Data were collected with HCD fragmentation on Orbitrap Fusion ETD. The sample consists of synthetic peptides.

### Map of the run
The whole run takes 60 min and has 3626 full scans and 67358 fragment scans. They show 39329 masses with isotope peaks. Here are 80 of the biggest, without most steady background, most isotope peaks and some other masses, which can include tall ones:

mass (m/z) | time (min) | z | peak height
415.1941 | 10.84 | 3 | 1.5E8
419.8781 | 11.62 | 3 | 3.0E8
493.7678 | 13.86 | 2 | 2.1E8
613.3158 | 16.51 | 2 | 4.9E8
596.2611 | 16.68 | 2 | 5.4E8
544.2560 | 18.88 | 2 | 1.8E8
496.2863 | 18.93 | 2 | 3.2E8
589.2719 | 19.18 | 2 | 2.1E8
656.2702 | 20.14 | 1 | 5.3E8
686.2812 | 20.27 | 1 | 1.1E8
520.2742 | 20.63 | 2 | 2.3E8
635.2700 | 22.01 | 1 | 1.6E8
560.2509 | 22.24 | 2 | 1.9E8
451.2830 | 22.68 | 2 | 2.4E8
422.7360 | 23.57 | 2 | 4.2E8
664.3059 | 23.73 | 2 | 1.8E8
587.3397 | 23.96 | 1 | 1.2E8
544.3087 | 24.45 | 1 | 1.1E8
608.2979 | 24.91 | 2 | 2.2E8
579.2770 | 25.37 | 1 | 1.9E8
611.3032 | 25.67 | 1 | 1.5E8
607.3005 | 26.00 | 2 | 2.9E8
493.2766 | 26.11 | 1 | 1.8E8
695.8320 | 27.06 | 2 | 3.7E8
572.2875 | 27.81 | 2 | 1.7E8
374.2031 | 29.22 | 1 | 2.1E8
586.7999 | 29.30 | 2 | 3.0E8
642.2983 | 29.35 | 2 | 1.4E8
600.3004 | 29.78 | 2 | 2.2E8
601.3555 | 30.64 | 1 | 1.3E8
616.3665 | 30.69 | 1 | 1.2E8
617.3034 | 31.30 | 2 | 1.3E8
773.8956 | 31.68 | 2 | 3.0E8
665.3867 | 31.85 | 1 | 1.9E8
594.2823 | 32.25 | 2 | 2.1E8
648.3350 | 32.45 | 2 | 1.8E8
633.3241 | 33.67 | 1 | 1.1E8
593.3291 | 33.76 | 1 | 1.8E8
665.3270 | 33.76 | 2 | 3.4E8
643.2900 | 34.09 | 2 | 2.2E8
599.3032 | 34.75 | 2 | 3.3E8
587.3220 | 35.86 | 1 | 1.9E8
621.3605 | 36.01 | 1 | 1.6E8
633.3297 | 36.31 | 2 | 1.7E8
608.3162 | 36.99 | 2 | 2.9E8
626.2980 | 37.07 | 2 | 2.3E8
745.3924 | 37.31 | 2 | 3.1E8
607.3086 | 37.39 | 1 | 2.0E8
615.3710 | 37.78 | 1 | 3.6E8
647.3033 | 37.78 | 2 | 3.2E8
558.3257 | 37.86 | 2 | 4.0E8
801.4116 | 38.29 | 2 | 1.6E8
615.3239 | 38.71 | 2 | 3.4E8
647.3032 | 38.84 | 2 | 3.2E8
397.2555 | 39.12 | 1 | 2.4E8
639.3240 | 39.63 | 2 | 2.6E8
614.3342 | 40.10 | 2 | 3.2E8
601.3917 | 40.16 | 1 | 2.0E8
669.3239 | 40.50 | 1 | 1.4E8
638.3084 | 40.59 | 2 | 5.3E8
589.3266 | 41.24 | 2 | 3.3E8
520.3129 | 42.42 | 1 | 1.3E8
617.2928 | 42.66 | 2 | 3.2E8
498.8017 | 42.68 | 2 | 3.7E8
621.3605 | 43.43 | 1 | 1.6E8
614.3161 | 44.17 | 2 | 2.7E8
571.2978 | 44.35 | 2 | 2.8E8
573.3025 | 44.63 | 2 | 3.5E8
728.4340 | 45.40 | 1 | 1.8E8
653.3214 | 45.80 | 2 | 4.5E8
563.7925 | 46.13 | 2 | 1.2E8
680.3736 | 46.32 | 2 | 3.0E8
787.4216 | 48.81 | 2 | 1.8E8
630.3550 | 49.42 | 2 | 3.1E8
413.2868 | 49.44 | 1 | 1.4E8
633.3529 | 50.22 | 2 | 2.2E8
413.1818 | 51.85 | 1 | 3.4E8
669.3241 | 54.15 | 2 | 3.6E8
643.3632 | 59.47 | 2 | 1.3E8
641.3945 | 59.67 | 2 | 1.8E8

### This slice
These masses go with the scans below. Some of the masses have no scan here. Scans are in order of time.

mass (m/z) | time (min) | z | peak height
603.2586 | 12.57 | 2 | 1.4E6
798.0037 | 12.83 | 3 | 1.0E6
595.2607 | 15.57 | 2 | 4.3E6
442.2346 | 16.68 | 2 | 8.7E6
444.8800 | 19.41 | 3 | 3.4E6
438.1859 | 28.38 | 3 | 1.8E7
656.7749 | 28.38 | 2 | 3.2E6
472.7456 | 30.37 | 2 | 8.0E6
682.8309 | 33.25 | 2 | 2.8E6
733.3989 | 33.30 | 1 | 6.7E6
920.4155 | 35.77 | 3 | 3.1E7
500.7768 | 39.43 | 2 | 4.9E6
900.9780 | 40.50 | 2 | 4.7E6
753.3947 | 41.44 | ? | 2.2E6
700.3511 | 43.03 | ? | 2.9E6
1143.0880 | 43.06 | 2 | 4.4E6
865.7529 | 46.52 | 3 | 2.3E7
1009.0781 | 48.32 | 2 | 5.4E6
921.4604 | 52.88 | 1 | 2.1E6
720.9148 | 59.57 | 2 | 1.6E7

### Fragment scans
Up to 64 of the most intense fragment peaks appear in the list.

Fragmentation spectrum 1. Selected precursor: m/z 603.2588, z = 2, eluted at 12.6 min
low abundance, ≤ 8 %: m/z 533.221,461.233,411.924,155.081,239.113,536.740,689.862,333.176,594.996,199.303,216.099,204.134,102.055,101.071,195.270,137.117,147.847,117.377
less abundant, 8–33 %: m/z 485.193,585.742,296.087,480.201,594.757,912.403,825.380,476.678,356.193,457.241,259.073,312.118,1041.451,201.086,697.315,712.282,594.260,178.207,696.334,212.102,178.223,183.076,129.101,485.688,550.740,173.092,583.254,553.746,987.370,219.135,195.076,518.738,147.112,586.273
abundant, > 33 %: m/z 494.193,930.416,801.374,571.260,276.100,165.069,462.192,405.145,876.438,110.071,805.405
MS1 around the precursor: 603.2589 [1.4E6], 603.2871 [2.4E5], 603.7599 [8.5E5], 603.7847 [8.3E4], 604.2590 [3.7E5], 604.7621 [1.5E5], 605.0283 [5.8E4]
Candidate: M[Oxidation]QESQETHIS (0.99)
Assigned peaks: b8^2 (494.19); y8 (930.42); y7 (801.37); precursor-CH4SO^2 (571.26); b2 (276.10); b3 (405.15); immonium H (110.07); b8-H2O^2 (485.19); precursor-NH3^2 (594.76); y8-H2O (912.40); y3 (356.19); y4 (457.24); b2-NH3 (259.07); y9-NH3 (1041.45); y6-NH3 (697.32); precursor-H2O^2 (594.26); y6-H2O (696.33); b2-CH4SO (212.10); b8-NH3^2 (485.69); b9^2 (550.74); b8 (987.37); y2 (219.14); y5 (586.27); internal TH (239.11); internal SQ (216.10); immonium E (102.06); immonium Q (101.07)

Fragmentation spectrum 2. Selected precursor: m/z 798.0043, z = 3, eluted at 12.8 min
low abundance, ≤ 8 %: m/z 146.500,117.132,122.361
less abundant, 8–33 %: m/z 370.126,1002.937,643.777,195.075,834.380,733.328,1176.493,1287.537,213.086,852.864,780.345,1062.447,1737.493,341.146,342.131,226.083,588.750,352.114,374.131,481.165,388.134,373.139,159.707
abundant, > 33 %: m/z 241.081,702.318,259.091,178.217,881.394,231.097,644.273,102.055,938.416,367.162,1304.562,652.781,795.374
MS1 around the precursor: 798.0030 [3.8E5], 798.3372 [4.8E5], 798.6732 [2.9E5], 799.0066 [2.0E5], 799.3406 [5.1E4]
Candidate: EEEENGDSVVQNNNTSQM[Oxidation]SHK (0.99)
Assigned peaks: b2-H2O (241.08); y12^2 (702.32); b2 (259.09); y16^2 (881.39); a2 (231.10); y11-NH3^2 (644.27); a1 (102.06); y17^2 (938.42); y6^2 (367.16); y11 (1304.56); y11^2 (652.78); y14^2 (795.37); b3-H2O (370.13); y18^2 (1002.94); y11-H2O^2 (643.78); y7 (834.38); y6 (733.33); y10 (1176.49); y11-NH3 (1287.54); y15^2 (852.86); y9 (1062.45); y10^2 (588.75); internal NGDS (374.13); b3 (388.13); internal EEN (373.14)

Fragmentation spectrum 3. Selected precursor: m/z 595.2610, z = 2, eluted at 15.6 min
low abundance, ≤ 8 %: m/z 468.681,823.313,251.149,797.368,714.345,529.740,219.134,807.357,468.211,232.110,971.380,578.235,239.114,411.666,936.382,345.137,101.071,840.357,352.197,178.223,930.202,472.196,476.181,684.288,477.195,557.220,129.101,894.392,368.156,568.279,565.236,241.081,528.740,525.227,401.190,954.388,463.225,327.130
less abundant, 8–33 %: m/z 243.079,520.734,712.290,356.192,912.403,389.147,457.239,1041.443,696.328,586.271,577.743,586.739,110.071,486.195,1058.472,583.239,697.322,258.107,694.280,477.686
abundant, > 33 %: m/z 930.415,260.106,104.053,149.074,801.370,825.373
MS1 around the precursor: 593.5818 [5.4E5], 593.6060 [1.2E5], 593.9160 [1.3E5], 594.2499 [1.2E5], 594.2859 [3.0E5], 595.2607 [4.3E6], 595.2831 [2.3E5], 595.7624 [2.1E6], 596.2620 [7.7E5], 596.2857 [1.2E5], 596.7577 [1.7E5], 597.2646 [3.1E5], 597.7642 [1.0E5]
Relative to scan 1, the neutral mass is about 16.00 Da lighter. Recurring here: scan 1's y2, y3, y4, y7 and y8. Moved by the same mass, divided by the ion's charge: scan 1's b2 to 260.11, b3 to 389.15, b8 to 971.38, b8^2 to 486.20.
Candidate: MQESQETHIS (0.99)
Assigned peaks: y8 (930.42); b2 (260.11); immonium M (104.05); y7 (801.37); b2-NH3 (243.08); y9-H2O^2 (520.73); y3 (356.19); y8-H2O (912.40); b3 (389.15); y4 (457.24); y9-NH3 (1041.44); y6-H2O (696.33); immonium H (110.07); b8^2 (486.20); y9 (1058.47); y6-H2O 13C (697.32); internal QE (258.11); b8-NH3^2 (477.69); internal HI (251.15); y6 (714.35); y9^2 (529.74); y2 (219.13); a2 (232.11); b8 (971.38); internal TH (239.11); internal QES (345.14); immonium Q (101.07); internal THI (352.20); b4 (476.18); b8-H2O^2 (477.20); internal ETH (368.16); y7^2 (401.19); internal QES-H2O (327.13)

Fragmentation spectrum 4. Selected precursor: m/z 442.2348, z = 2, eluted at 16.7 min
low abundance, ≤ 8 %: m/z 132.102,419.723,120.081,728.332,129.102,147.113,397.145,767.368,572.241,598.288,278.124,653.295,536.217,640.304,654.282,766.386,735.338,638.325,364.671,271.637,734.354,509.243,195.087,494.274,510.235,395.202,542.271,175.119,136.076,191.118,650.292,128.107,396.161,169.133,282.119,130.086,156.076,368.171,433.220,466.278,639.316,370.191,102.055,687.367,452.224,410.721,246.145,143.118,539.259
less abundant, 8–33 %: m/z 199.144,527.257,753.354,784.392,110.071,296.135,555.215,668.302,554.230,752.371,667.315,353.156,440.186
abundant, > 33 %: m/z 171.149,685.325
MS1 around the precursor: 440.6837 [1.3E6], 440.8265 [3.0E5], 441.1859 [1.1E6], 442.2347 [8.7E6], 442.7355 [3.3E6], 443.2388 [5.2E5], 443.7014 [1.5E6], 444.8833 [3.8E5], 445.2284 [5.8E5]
Candidate: VVSAHGSNL (0.99)
Assigned peaks: a2 (171.15); y7 (685.33); b2 (199.14); y5 (527.26); y8 (784.39); immonium H (110.07); internal SAH (296.14); y7-NH3 (668.30); b8 (752.37); y7-H2O (667.32); internal SAHG (353.16); y1 (132.10); y8-NH3 (767.37); y6 (598.29); internal SAH-H2O (278.12); y8-H2O (766.39); b8-NH3 (735.34); b7 (638.33); b8-H2O (734.35); y5-H2O (509.24); internal HG (195.09); b5 (494.27); y5-NH3 (510.24); internal VSAH (395.20); internal HGSN (396.16); internal HGS (282.12); b8-NH3^2 (368.17); a5 (466.28); y2 (246.15)

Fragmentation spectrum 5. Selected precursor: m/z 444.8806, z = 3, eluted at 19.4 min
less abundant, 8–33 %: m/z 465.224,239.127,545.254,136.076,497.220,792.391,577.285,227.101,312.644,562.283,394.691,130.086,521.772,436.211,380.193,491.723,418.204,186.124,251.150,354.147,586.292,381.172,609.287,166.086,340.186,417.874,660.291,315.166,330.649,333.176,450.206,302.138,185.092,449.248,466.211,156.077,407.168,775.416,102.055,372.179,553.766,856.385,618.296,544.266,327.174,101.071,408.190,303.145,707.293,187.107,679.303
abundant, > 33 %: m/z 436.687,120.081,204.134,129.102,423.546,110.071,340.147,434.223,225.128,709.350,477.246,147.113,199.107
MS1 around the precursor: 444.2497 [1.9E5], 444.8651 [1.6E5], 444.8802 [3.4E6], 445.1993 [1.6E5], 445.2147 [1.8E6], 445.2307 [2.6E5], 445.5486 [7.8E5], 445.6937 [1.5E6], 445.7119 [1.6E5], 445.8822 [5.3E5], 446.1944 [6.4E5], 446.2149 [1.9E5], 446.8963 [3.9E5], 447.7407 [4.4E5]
Candidate: PELHM[Oxidation]FQTEGK (0.99)
Assigned peaks: immonium F (120.08); y2 (204.13); y1-H2O (129.10); precursor-CH4SO^3 (423.55); immonium H (110.07); y4 (434.22); y6 (709.35); b4 (477.25); y1 (147.11); a2 (199.11); y8-CH4SO^2 (465.22); b4^2 (239.13); y5-NH3 (545.25); y8^2 (497.22); y7-CH4SO (792.39); b2 (227.10); b5^2 (312.64); y5 (562.28); y1-NH3 (130.09); y9-CH4SO^2 (521.77); internal ELH (380.19); b8-H2O^2 (491.72); y2-H2O (186.12); internal LH (251.15); y10-CH4SO^2 (586.29); y10-H2O^2 (609.29); b3 (340.19); y3-H2O (315.17); y3 (333.18); b7^2 (450.21); a4 (449.25); immonium E (102.06); y9^2 (553.77); y7 (856.39); y10^2 (618.30); y5-H2O (544.27); immonium Q (101.07); y2-NH3 (187.11)

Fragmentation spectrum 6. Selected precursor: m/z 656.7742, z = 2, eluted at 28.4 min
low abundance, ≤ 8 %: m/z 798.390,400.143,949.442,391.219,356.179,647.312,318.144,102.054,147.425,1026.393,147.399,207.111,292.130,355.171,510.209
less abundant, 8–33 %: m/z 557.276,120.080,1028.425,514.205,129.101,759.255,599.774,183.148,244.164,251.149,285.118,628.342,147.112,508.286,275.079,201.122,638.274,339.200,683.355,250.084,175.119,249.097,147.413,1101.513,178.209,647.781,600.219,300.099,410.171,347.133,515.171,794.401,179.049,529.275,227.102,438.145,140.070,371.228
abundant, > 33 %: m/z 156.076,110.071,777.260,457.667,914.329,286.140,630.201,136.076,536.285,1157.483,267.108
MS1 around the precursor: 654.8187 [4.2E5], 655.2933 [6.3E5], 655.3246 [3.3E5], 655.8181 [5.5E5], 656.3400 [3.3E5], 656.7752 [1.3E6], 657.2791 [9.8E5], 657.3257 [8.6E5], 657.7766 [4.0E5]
Candidate: LGDIHFDDDEH (0.99)
Assigned peaks: y1 (156.08); immonium H (110.07); y6 (777.26); y7^2 (457.67); y7 (914.33); b3 (286.14); y5 (630.20); b5 (536.29); b10 (1157.48); y2-H2O (267.11); immonium F (120.08); b9 (1028.43); y8^2 (514.21); y6-H2O (759.26); internal IH (251.15); y2 (285.12); a5 (508.29); b6 (683.36); precursor-H2O^2 (647.78); y10^2 (600.22); y4 (515.17); b7 (798.39); y3 (400.14); immonium E (102.05)

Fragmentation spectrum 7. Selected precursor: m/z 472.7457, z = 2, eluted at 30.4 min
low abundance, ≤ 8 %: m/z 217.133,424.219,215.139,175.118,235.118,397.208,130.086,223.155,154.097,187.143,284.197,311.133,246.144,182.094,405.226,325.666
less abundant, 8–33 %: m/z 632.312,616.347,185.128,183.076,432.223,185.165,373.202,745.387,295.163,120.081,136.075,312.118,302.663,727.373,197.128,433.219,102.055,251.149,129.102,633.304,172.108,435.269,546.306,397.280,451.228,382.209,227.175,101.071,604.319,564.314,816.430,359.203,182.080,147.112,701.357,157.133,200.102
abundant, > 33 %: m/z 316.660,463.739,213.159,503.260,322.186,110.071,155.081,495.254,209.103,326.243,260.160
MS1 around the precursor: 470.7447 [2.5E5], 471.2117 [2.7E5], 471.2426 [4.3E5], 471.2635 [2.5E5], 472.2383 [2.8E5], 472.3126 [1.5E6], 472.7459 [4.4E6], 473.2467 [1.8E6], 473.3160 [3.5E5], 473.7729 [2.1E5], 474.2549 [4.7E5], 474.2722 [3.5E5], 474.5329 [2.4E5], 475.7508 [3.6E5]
Candidate: QAEIAHLY (0.99)
Assigned peaks: b6-H2O^2 (316.66); precursor-H2O^2 (463.74); y4 (503.26); internal IAH (322.19); immonium H (110.07); b5-H2O (495.25); internal AH (209.10); b6-H2O (632.31); y5 (616.35); internal IA (185.13); b2-NH3 (183.08); y3 (432.22); y6^2 (373.20); y6 (745.39); y2 (295.16); immonium Y (136.08); b3-NH3 (312.12); y6-H2O (727.37); immonium E (102.06); internal HL (251.15); b6-NH3 (633.30); a2 (172.11); internal IAHL (435.27); internal EIAH (451.23); b7^2 (382.21); a1 (101.07); y7 (816.43); y1 (182.08); internal IA-CO (157.13); b2 (200.10); b4-H2O (424.22); internal HL-CO (223.16); b3-H2O (311.13); b2-H2O (182.09); b6^2 (325.67)

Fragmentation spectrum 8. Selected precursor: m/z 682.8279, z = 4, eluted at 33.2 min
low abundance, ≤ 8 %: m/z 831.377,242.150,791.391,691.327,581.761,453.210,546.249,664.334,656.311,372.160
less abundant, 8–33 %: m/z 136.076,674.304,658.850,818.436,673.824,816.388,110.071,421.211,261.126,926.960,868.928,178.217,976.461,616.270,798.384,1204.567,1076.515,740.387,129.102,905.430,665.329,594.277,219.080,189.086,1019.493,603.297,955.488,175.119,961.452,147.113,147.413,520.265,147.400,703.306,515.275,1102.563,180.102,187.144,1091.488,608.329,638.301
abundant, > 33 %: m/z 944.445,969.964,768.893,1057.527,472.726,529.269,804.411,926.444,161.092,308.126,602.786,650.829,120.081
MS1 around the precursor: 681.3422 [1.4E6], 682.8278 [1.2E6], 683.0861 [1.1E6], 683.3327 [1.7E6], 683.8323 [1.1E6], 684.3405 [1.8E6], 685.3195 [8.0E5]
Candidate: TSSSTINVSDEAGYTIFHHAALHNR (0.90)
Assigned peaks: y17^2 (969.96); y13^2 (768.89); y14^2 (804.41); y16^2 (926.44); a2 (161.09); immonium F (120.08); immonium Y (136.08); b7-NH3 (674.30); y11^2 (658.85); y7 (818.44); immonium H (110.07); y16^2 13C (926.96); y15^2 (868.93); y19^2 (1076.52); y12^2 (740.39); b2 (189.09); y18^2 (1019.49); y8 (955.49); y1 (175.12); y17-NH3^2 (961.45); y9 (1102.56); y10^2 (608.33); b7 (691.33)

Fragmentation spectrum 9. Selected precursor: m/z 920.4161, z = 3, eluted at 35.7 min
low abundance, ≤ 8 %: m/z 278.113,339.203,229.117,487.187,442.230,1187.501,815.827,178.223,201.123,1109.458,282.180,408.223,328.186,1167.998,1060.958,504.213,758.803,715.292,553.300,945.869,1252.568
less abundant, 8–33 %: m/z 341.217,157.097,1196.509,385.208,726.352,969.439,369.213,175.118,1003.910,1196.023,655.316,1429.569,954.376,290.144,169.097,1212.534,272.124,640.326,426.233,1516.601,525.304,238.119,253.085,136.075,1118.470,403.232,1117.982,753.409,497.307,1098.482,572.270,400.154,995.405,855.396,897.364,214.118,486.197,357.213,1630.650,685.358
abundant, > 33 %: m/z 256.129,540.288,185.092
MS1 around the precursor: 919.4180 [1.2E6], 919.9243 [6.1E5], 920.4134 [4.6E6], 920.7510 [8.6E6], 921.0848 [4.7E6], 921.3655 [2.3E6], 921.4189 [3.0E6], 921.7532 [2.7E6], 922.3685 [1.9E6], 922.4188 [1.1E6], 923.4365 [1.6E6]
Candidate: SPALGVDIVNYNSGC[Carbamidomethyl]NENEADHLDR (0.99)
Assigned peaks: b3 (256.13); y4 (540.29); b2 (185.09); a4 (341.22); a2 (157.10); y21^2 13C (1196.51); internal LGVD (385.21); y6 (726.35); y8 (969.44); b4 (369.21); y1 (175.12); y17^2 (1003.91); y21^2 (1196.02); y5 (655.32); y12 (1429.57); y16^2 (954.38); y2 (290.14); internal PA (169.10); y10 (1212.53); internal GVD (272.12); b7 (640.33); b5 (426.23); y13 (1516.60); b6 (525.30); b3-H2O (238.12); immonium Y (136.08); y19^2 13C (1118.47); y3 (403.23); y19^2 (1117.98); b8 (753.41); a6 (497.31); y9 (1098.48); y17-NH3^2 (995.41); y7 (855.40); y15^2 (897.36); internal VN (214.12); y14 (1630.65); internal NY (278.11); internal PALG (339.20); internal DI (229.12); internal DIVN (442.23); y21-NH3^2 (1187.50); y14^2 (815.83); internal DI-CO (201.12); y19-NH3^2 (1109.46); internal PAL (282.18); b5-H2O (408.22); internal VDI (328.19); y13^2 (758.80); y12^2 (715.29); internal PALGVD (553.30); y16-NH3^2 (945.87); y22^2 (1252.57)

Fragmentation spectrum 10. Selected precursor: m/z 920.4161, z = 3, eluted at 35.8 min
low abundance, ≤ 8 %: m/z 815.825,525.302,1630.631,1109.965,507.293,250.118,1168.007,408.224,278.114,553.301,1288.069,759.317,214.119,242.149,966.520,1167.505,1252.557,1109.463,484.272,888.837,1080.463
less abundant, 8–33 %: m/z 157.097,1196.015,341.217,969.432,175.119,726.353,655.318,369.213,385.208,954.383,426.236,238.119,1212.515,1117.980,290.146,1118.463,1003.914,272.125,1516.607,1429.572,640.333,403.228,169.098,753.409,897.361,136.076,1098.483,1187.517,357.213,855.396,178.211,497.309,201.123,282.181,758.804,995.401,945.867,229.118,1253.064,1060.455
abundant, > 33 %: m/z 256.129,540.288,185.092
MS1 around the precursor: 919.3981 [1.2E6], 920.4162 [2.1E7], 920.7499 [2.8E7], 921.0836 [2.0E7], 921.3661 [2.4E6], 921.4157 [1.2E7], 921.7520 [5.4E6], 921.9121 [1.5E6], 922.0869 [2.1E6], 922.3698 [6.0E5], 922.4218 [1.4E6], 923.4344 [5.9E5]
The same precursor as scan 9 and at about the same time. Shared peaks include scan 9's y14, y14^2, y15^2, y16^2, y17^2, y19^2, y21^2 and y22^2.
Candidate: SPALGVDIVNYNSGC[Carbamidomethyl]NENEADHLDR (0.99)
Assigned peaks: b3 (256.13); y4 (540.29); b2 (185.09); a2 (157.10); y21^2 (1196.02); a4 (341.22); y8 (969.43); y1 (175.12); y6 (726.35); y5 (655.32); b4 (369.21); internal LGVD (385.21); y16^2 (954.38); b5 (426.24); b3-H2O (238.12); y10 (1212.52); y19^2 (1117.98); y2 (290.15); y19^2 13C (1118.46); y17^2 (1003.91); internal GVD (272.13); y13 (1516.61); y12 (1429.57); b7 (640.33); y3 (403.23); internal PA (169.10); b8 (753.41); y15^2 (897.36); immonium Y (136.08); y9 (1098.48); y21-NH3^2 (1187.52); y7 (855.40); a6 (497.31); internal DI-CO (201.12); internal PAL (282.18); y13^2 (758.80); y17-NH3^2 (995.40); y16-NH3^2 (945.87); internal DI (229.12); y22^2 13C (1253.06); y18^2 (1060.46); y14^2 (815.83); b6 (525.30); y14 (1630.63); y19-NH3^2 13C (1109.97); b6-H2O (507.29); internal NY-CO (250.12); y20^2 13C (1168.01); b5-H2O (408.22); internal NY (278.11); internal PALGVD (553.30); y23^2 (1288.07); y13^2 13C (759.32); internal VN (214.12); internal ALG (242.15); b10 (966.52); y20^2 (1167.51); y22^2 (1252.56); y19-NH3^2 (1109.46); y15-NH3^2 (888.84); y9-H2O (1080.46)

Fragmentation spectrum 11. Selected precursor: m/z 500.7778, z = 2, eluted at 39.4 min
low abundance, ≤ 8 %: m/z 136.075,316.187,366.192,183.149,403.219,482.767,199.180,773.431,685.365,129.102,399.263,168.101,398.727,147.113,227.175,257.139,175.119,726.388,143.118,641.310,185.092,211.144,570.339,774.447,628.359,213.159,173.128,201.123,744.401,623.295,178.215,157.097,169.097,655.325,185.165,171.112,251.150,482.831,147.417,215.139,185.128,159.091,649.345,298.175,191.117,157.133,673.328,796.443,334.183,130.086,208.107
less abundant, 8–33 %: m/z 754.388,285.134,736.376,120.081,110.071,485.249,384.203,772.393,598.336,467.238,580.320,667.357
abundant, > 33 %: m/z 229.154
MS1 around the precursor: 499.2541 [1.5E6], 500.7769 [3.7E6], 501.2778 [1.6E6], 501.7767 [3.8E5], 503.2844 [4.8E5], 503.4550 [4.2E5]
Candidate: HFVTISSPL (0.99)
Assigned peaks: y2 (229.15); b7-H2O (754.39); b2 (285.13); immonium F (120.08); immonium H (110.07); b4 (485.25); b3 (384.20); b7 (772.39); b5 (598.34); b4-H2O (467.24); b5-H2O (580.32); b6-H2O (667.36); y3 (316.19); b3-H2O (366.19); y4 (403.22); b6 (685.37); a2 (257.14); internal SP (185.09); y2-H2O (211.14); a5 (570.34); internal VT-CO (173.13); internal VT (201.12); a7 (744.40); internal SP-CO (157.10); internal TI (215.14); y3-H2O (298.18); b6-H2O^2 (334.18)

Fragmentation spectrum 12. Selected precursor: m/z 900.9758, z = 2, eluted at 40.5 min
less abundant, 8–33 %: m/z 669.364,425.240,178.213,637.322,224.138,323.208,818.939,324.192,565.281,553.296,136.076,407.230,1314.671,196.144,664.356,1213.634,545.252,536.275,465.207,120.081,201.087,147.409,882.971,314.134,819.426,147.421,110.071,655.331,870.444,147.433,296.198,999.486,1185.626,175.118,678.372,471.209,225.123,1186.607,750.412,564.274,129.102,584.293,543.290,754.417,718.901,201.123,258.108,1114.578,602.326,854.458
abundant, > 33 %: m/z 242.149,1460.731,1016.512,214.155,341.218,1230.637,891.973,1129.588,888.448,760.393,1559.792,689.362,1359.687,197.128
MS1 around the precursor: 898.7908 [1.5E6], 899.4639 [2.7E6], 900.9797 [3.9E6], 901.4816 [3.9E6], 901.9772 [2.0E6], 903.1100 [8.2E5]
Candidate: QLVTETLQQASRVAEAG (0.99)
Assigned peaks: b2 (242.15); y14 (1460.73); y10 (1016.51); a2 (214.16); b3 (341.22); y12 (1230.64); precursor-H2O^2 (891.97); y11 (1129.59); y9 (888.45); y8 (760.39); y15 (1559.79); y7 (689.36); y13 (1359.69); b12-H2O^2 (669.36); b4-NH3 (425.24); b2-H2O (224.14); b3-H2O (323.21); b15-H2O^2 (818.94); b3-NH3 (324.19); b5-H2O (553.30); y12-NH3 (1213.63); internal AE (201.09); b15-NH3^2 (819.43); b6-NH3 (655.33); y9-H2O (870.44); y10-NH3 (999.49); b12^2 (678.37); b2-NH3 (225.12); b14-H2O^2 (754.42); b13-H2O^2 (718.90); internal VT (201.12); y3-H2O (258.11); y6 (602.33); b16-H2O^2 (854.46)

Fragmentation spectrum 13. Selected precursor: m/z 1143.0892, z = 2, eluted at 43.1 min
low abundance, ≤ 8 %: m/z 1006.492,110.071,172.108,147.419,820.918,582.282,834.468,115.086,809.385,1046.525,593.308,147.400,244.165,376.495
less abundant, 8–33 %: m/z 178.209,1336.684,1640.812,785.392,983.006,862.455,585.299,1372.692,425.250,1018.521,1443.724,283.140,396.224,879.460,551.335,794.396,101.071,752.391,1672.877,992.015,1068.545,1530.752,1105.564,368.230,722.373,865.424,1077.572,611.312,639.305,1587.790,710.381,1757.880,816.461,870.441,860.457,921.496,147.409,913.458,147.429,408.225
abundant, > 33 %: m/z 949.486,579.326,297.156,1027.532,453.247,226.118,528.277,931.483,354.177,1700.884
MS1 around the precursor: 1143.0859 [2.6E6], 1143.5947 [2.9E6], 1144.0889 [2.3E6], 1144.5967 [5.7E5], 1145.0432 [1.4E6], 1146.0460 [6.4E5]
Candidate: GASLLHPWSPPTQASGLGPQAVGG (0.99)
Assigned peaks: b9 (949.49); b6 (579.33); internal PQA (297.16); b21^2 (1027.53); internal PQAVG (453.25); internal PQ (226.12); y6 (528.28); b9-H2O (931.48); internal GPQA (354.18); b17 (1700.88); y15 (1336.68); b16-H2O^2 (785.39); b20-H2O^2 (983.01); b8 (862.46); y7 (585.30); b13 (1372.69); b21-H2O^2 (1018.52); b14 (1443.72); internal GPQ (283.14); internal LGPQ (396.22); b18^2 (879.46); a6 (551.34); b16^2 (794.40); a2 (101.07); a17 (1672.88); b20^2 (992.02); b22-NH3^2 (1068.55); b15 (1530.75); b23^2 (1105.56); b14^2 (722.37); b16 (1587.79); b18 (1757.88); b18-H2O^2 (870.44); a9 (921.50); y11 (913.46); immonium H (110.07); internal PPTQAS (582.28); a8 (834.47); b10 (1046.53)

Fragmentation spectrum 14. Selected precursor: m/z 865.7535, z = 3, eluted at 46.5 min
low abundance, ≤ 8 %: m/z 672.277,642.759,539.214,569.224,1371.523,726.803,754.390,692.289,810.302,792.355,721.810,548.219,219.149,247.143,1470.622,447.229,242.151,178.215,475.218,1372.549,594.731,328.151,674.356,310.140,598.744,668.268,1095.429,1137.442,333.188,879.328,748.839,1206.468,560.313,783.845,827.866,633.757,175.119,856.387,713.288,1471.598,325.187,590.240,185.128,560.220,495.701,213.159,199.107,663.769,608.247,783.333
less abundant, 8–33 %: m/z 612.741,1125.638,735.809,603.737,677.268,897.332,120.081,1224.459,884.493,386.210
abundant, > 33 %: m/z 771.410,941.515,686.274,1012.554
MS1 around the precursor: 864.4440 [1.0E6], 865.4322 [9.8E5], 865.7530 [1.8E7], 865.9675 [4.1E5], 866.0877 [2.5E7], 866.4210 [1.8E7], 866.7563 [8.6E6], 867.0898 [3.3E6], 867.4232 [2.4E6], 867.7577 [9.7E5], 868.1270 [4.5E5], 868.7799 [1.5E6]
Candidate: SPDGNHSSDPTEFVLAGLPNLNSAR (0.99)
Assigned peaks: y7 (771.41); y9 (941.52); b13^2 (686.27); y10 (1012.55); b12^2 (612.74); y11 (1125.64); b14^2 (735.81); b12-H2O^2 (603.74); b7-H2O (677.27); b9 (897.33); immonium F (120.08); b12 (1224.46); y8 (884.49); y7^2 (386.21); b11-H2O^2 (539.21); b13 (1371.52); b14-H2O^2 (726.80); y7-NH3 (754.39); b15^2 (792.36); b11^2 (548.22); internal FV-CO (219.15); internal FV (247.14); b14 (1470.62); y4 (447.23); internal LAG (242.15); internal PTEF (475.22); b13 13C (1372.55); internal PTE (328.15); y6 (674.36); internal PTE-H2O (310.14); b11 (1095.43); y3 (333.19); b9-H2O (879.33); b12-H2O (1206.47); y5 (560.31); b15-NH3^2 (783.85); b16^2 (827.87); y1 (175.12); b17^2 (856.39); internal LPN (325.19); b6-H2O (590.24); internal LA (185.13); internal VL (213.16); internal PT (199.11); b6 (608.25)

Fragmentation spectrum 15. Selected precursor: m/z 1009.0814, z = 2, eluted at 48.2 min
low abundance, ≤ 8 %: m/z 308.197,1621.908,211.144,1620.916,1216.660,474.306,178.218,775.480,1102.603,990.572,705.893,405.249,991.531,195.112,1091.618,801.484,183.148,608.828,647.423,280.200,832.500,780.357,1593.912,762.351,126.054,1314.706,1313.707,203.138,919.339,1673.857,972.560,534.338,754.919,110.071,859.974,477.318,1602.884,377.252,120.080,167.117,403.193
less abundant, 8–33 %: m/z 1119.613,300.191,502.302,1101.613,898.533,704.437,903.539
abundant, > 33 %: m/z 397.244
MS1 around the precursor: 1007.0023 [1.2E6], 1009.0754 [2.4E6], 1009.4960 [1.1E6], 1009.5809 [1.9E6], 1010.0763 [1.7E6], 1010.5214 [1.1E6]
Candidate: ILIHGLQGASEPPPPLPPLA (0.99)
Assigned peaks: y4 (397.24); b11 (1119.61); y3 (300.19); internal PPPPL (502.30); b11-H2O (1101.61); y9 (898.53); y7 (704.44); b9 (903.54); internal PPL (308.20); b16 13C (1621.91); internal PL (211.14); b16 (1620.92); b12 (1216.66); b7 (775.48); b11-H2O 13C (1102.60); b10 (990.57); b14^2 (705.89); internal PPPL (405.25); internal PP (195.11); a11 (1091.62); y8 (801.48); internal PL-CO (183.15); b12^2 (608.83); b6 (647.42); b8 (832.50); b13 13C (1314.71); b13 (1313.71); y2 (203.14); b10-H2O (972.56); b5 (534.34); immonium H (110.07); b4 (477.32); b16-H2O (1602.88); internal PP-CO (167.12)

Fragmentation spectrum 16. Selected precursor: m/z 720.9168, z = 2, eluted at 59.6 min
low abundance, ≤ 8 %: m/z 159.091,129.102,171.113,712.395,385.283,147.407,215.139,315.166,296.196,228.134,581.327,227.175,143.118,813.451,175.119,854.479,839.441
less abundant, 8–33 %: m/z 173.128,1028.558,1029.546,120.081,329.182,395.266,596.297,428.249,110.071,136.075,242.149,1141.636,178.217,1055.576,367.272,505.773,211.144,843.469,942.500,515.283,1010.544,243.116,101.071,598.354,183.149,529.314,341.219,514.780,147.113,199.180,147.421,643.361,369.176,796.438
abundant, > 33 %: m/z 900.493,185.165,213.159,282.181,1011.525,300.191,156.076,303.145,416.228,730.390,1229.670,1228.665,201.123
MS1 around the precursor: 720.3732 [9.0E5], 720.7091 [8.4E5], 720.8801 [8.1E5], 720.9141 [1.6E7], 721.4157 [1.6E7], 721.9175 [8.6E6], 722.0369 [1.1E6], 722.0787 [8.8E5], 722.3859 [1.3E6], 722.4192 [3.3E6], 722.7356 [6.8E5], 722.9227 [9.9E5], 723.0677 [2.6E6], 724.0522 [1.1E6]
Candidate: VLSLQGLSNILFH (0.99)
Assigned peaks: y8 (900.49); a2 (185.17); b2 (213.16); b3-H2O (282.18); y9-NH3 (1011.53); b3 (300.19); y1 (156.08); y2 (303.15); y3 (416.23); y6 (730.39); y11 13C (1229.67); y11 (1228.67); internal LS (201.12); internal LS-CO (173.13); y9 (1028.56); y9 13C (1029.55); immonium F (120.08); internal SLQ (329.18); b4-H2O (395.27); internal LSNI (428.25); immonium H (110.07); internal LQ (242.15); y10 (1141.64); y9-H2O^2 (505.77); y7 (843.47); y9-H2O (1010.54); immonium Q (101.07); b6 (598.35); y4 (529.31); internal NIL (341.22); y9^2 (514.78); internal IL-CO (199.18); y5 (643.36); internal GL (171.11); precursor-NH3^2 (712.40); internal LSN (315.17); internal NI (228.13); b6-NH3 (581.33); internal IL (227.18); internal GL-CO (143.12)

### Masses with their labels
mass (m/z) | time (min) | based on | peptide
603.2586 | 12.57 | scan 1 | M[Oxidation]QESQETHIS
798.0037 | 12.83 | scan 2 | EEEENGDSVVQNNNTSQM[Oxidation]SHK
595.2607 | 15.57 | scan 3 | MQESQETHIS
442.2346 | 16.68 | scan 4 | VVSAHGSNL
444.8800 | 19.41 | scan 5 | PELHM[Oxidation]FQTEGK
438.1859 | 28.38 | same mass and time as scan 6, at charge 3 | LGDIHFDDDEH
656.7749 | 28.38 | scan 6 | LGDIHFDDDEH
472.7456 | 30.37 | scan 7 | QAEIAHLY
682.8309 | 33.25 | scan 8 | TSSSTINVSDEAGYTIFHHAALHNR
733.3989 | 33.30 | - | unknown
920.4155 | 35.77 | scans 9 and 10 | SPALGVDIVNYNSGC[Carbamidomethyl]NENEADHLDR
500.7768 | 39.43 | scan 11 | HFVTISSPL
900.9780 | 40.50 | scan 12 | QLVTETLQQASRVAEAG
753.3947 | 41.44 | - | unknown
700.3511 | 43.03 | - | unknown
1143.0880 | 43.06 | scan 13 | GASLLHPWSPPTQASGLGPQAVGG
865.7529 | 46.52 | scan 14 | SPDGNHSSDPTEFVLAGLPNLNSAR
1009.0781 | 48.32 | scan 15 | ILIHGLQGASEPPPPLPPLA
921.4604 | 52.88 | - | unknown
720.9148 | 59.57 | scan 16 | VLSLQGLSNILFH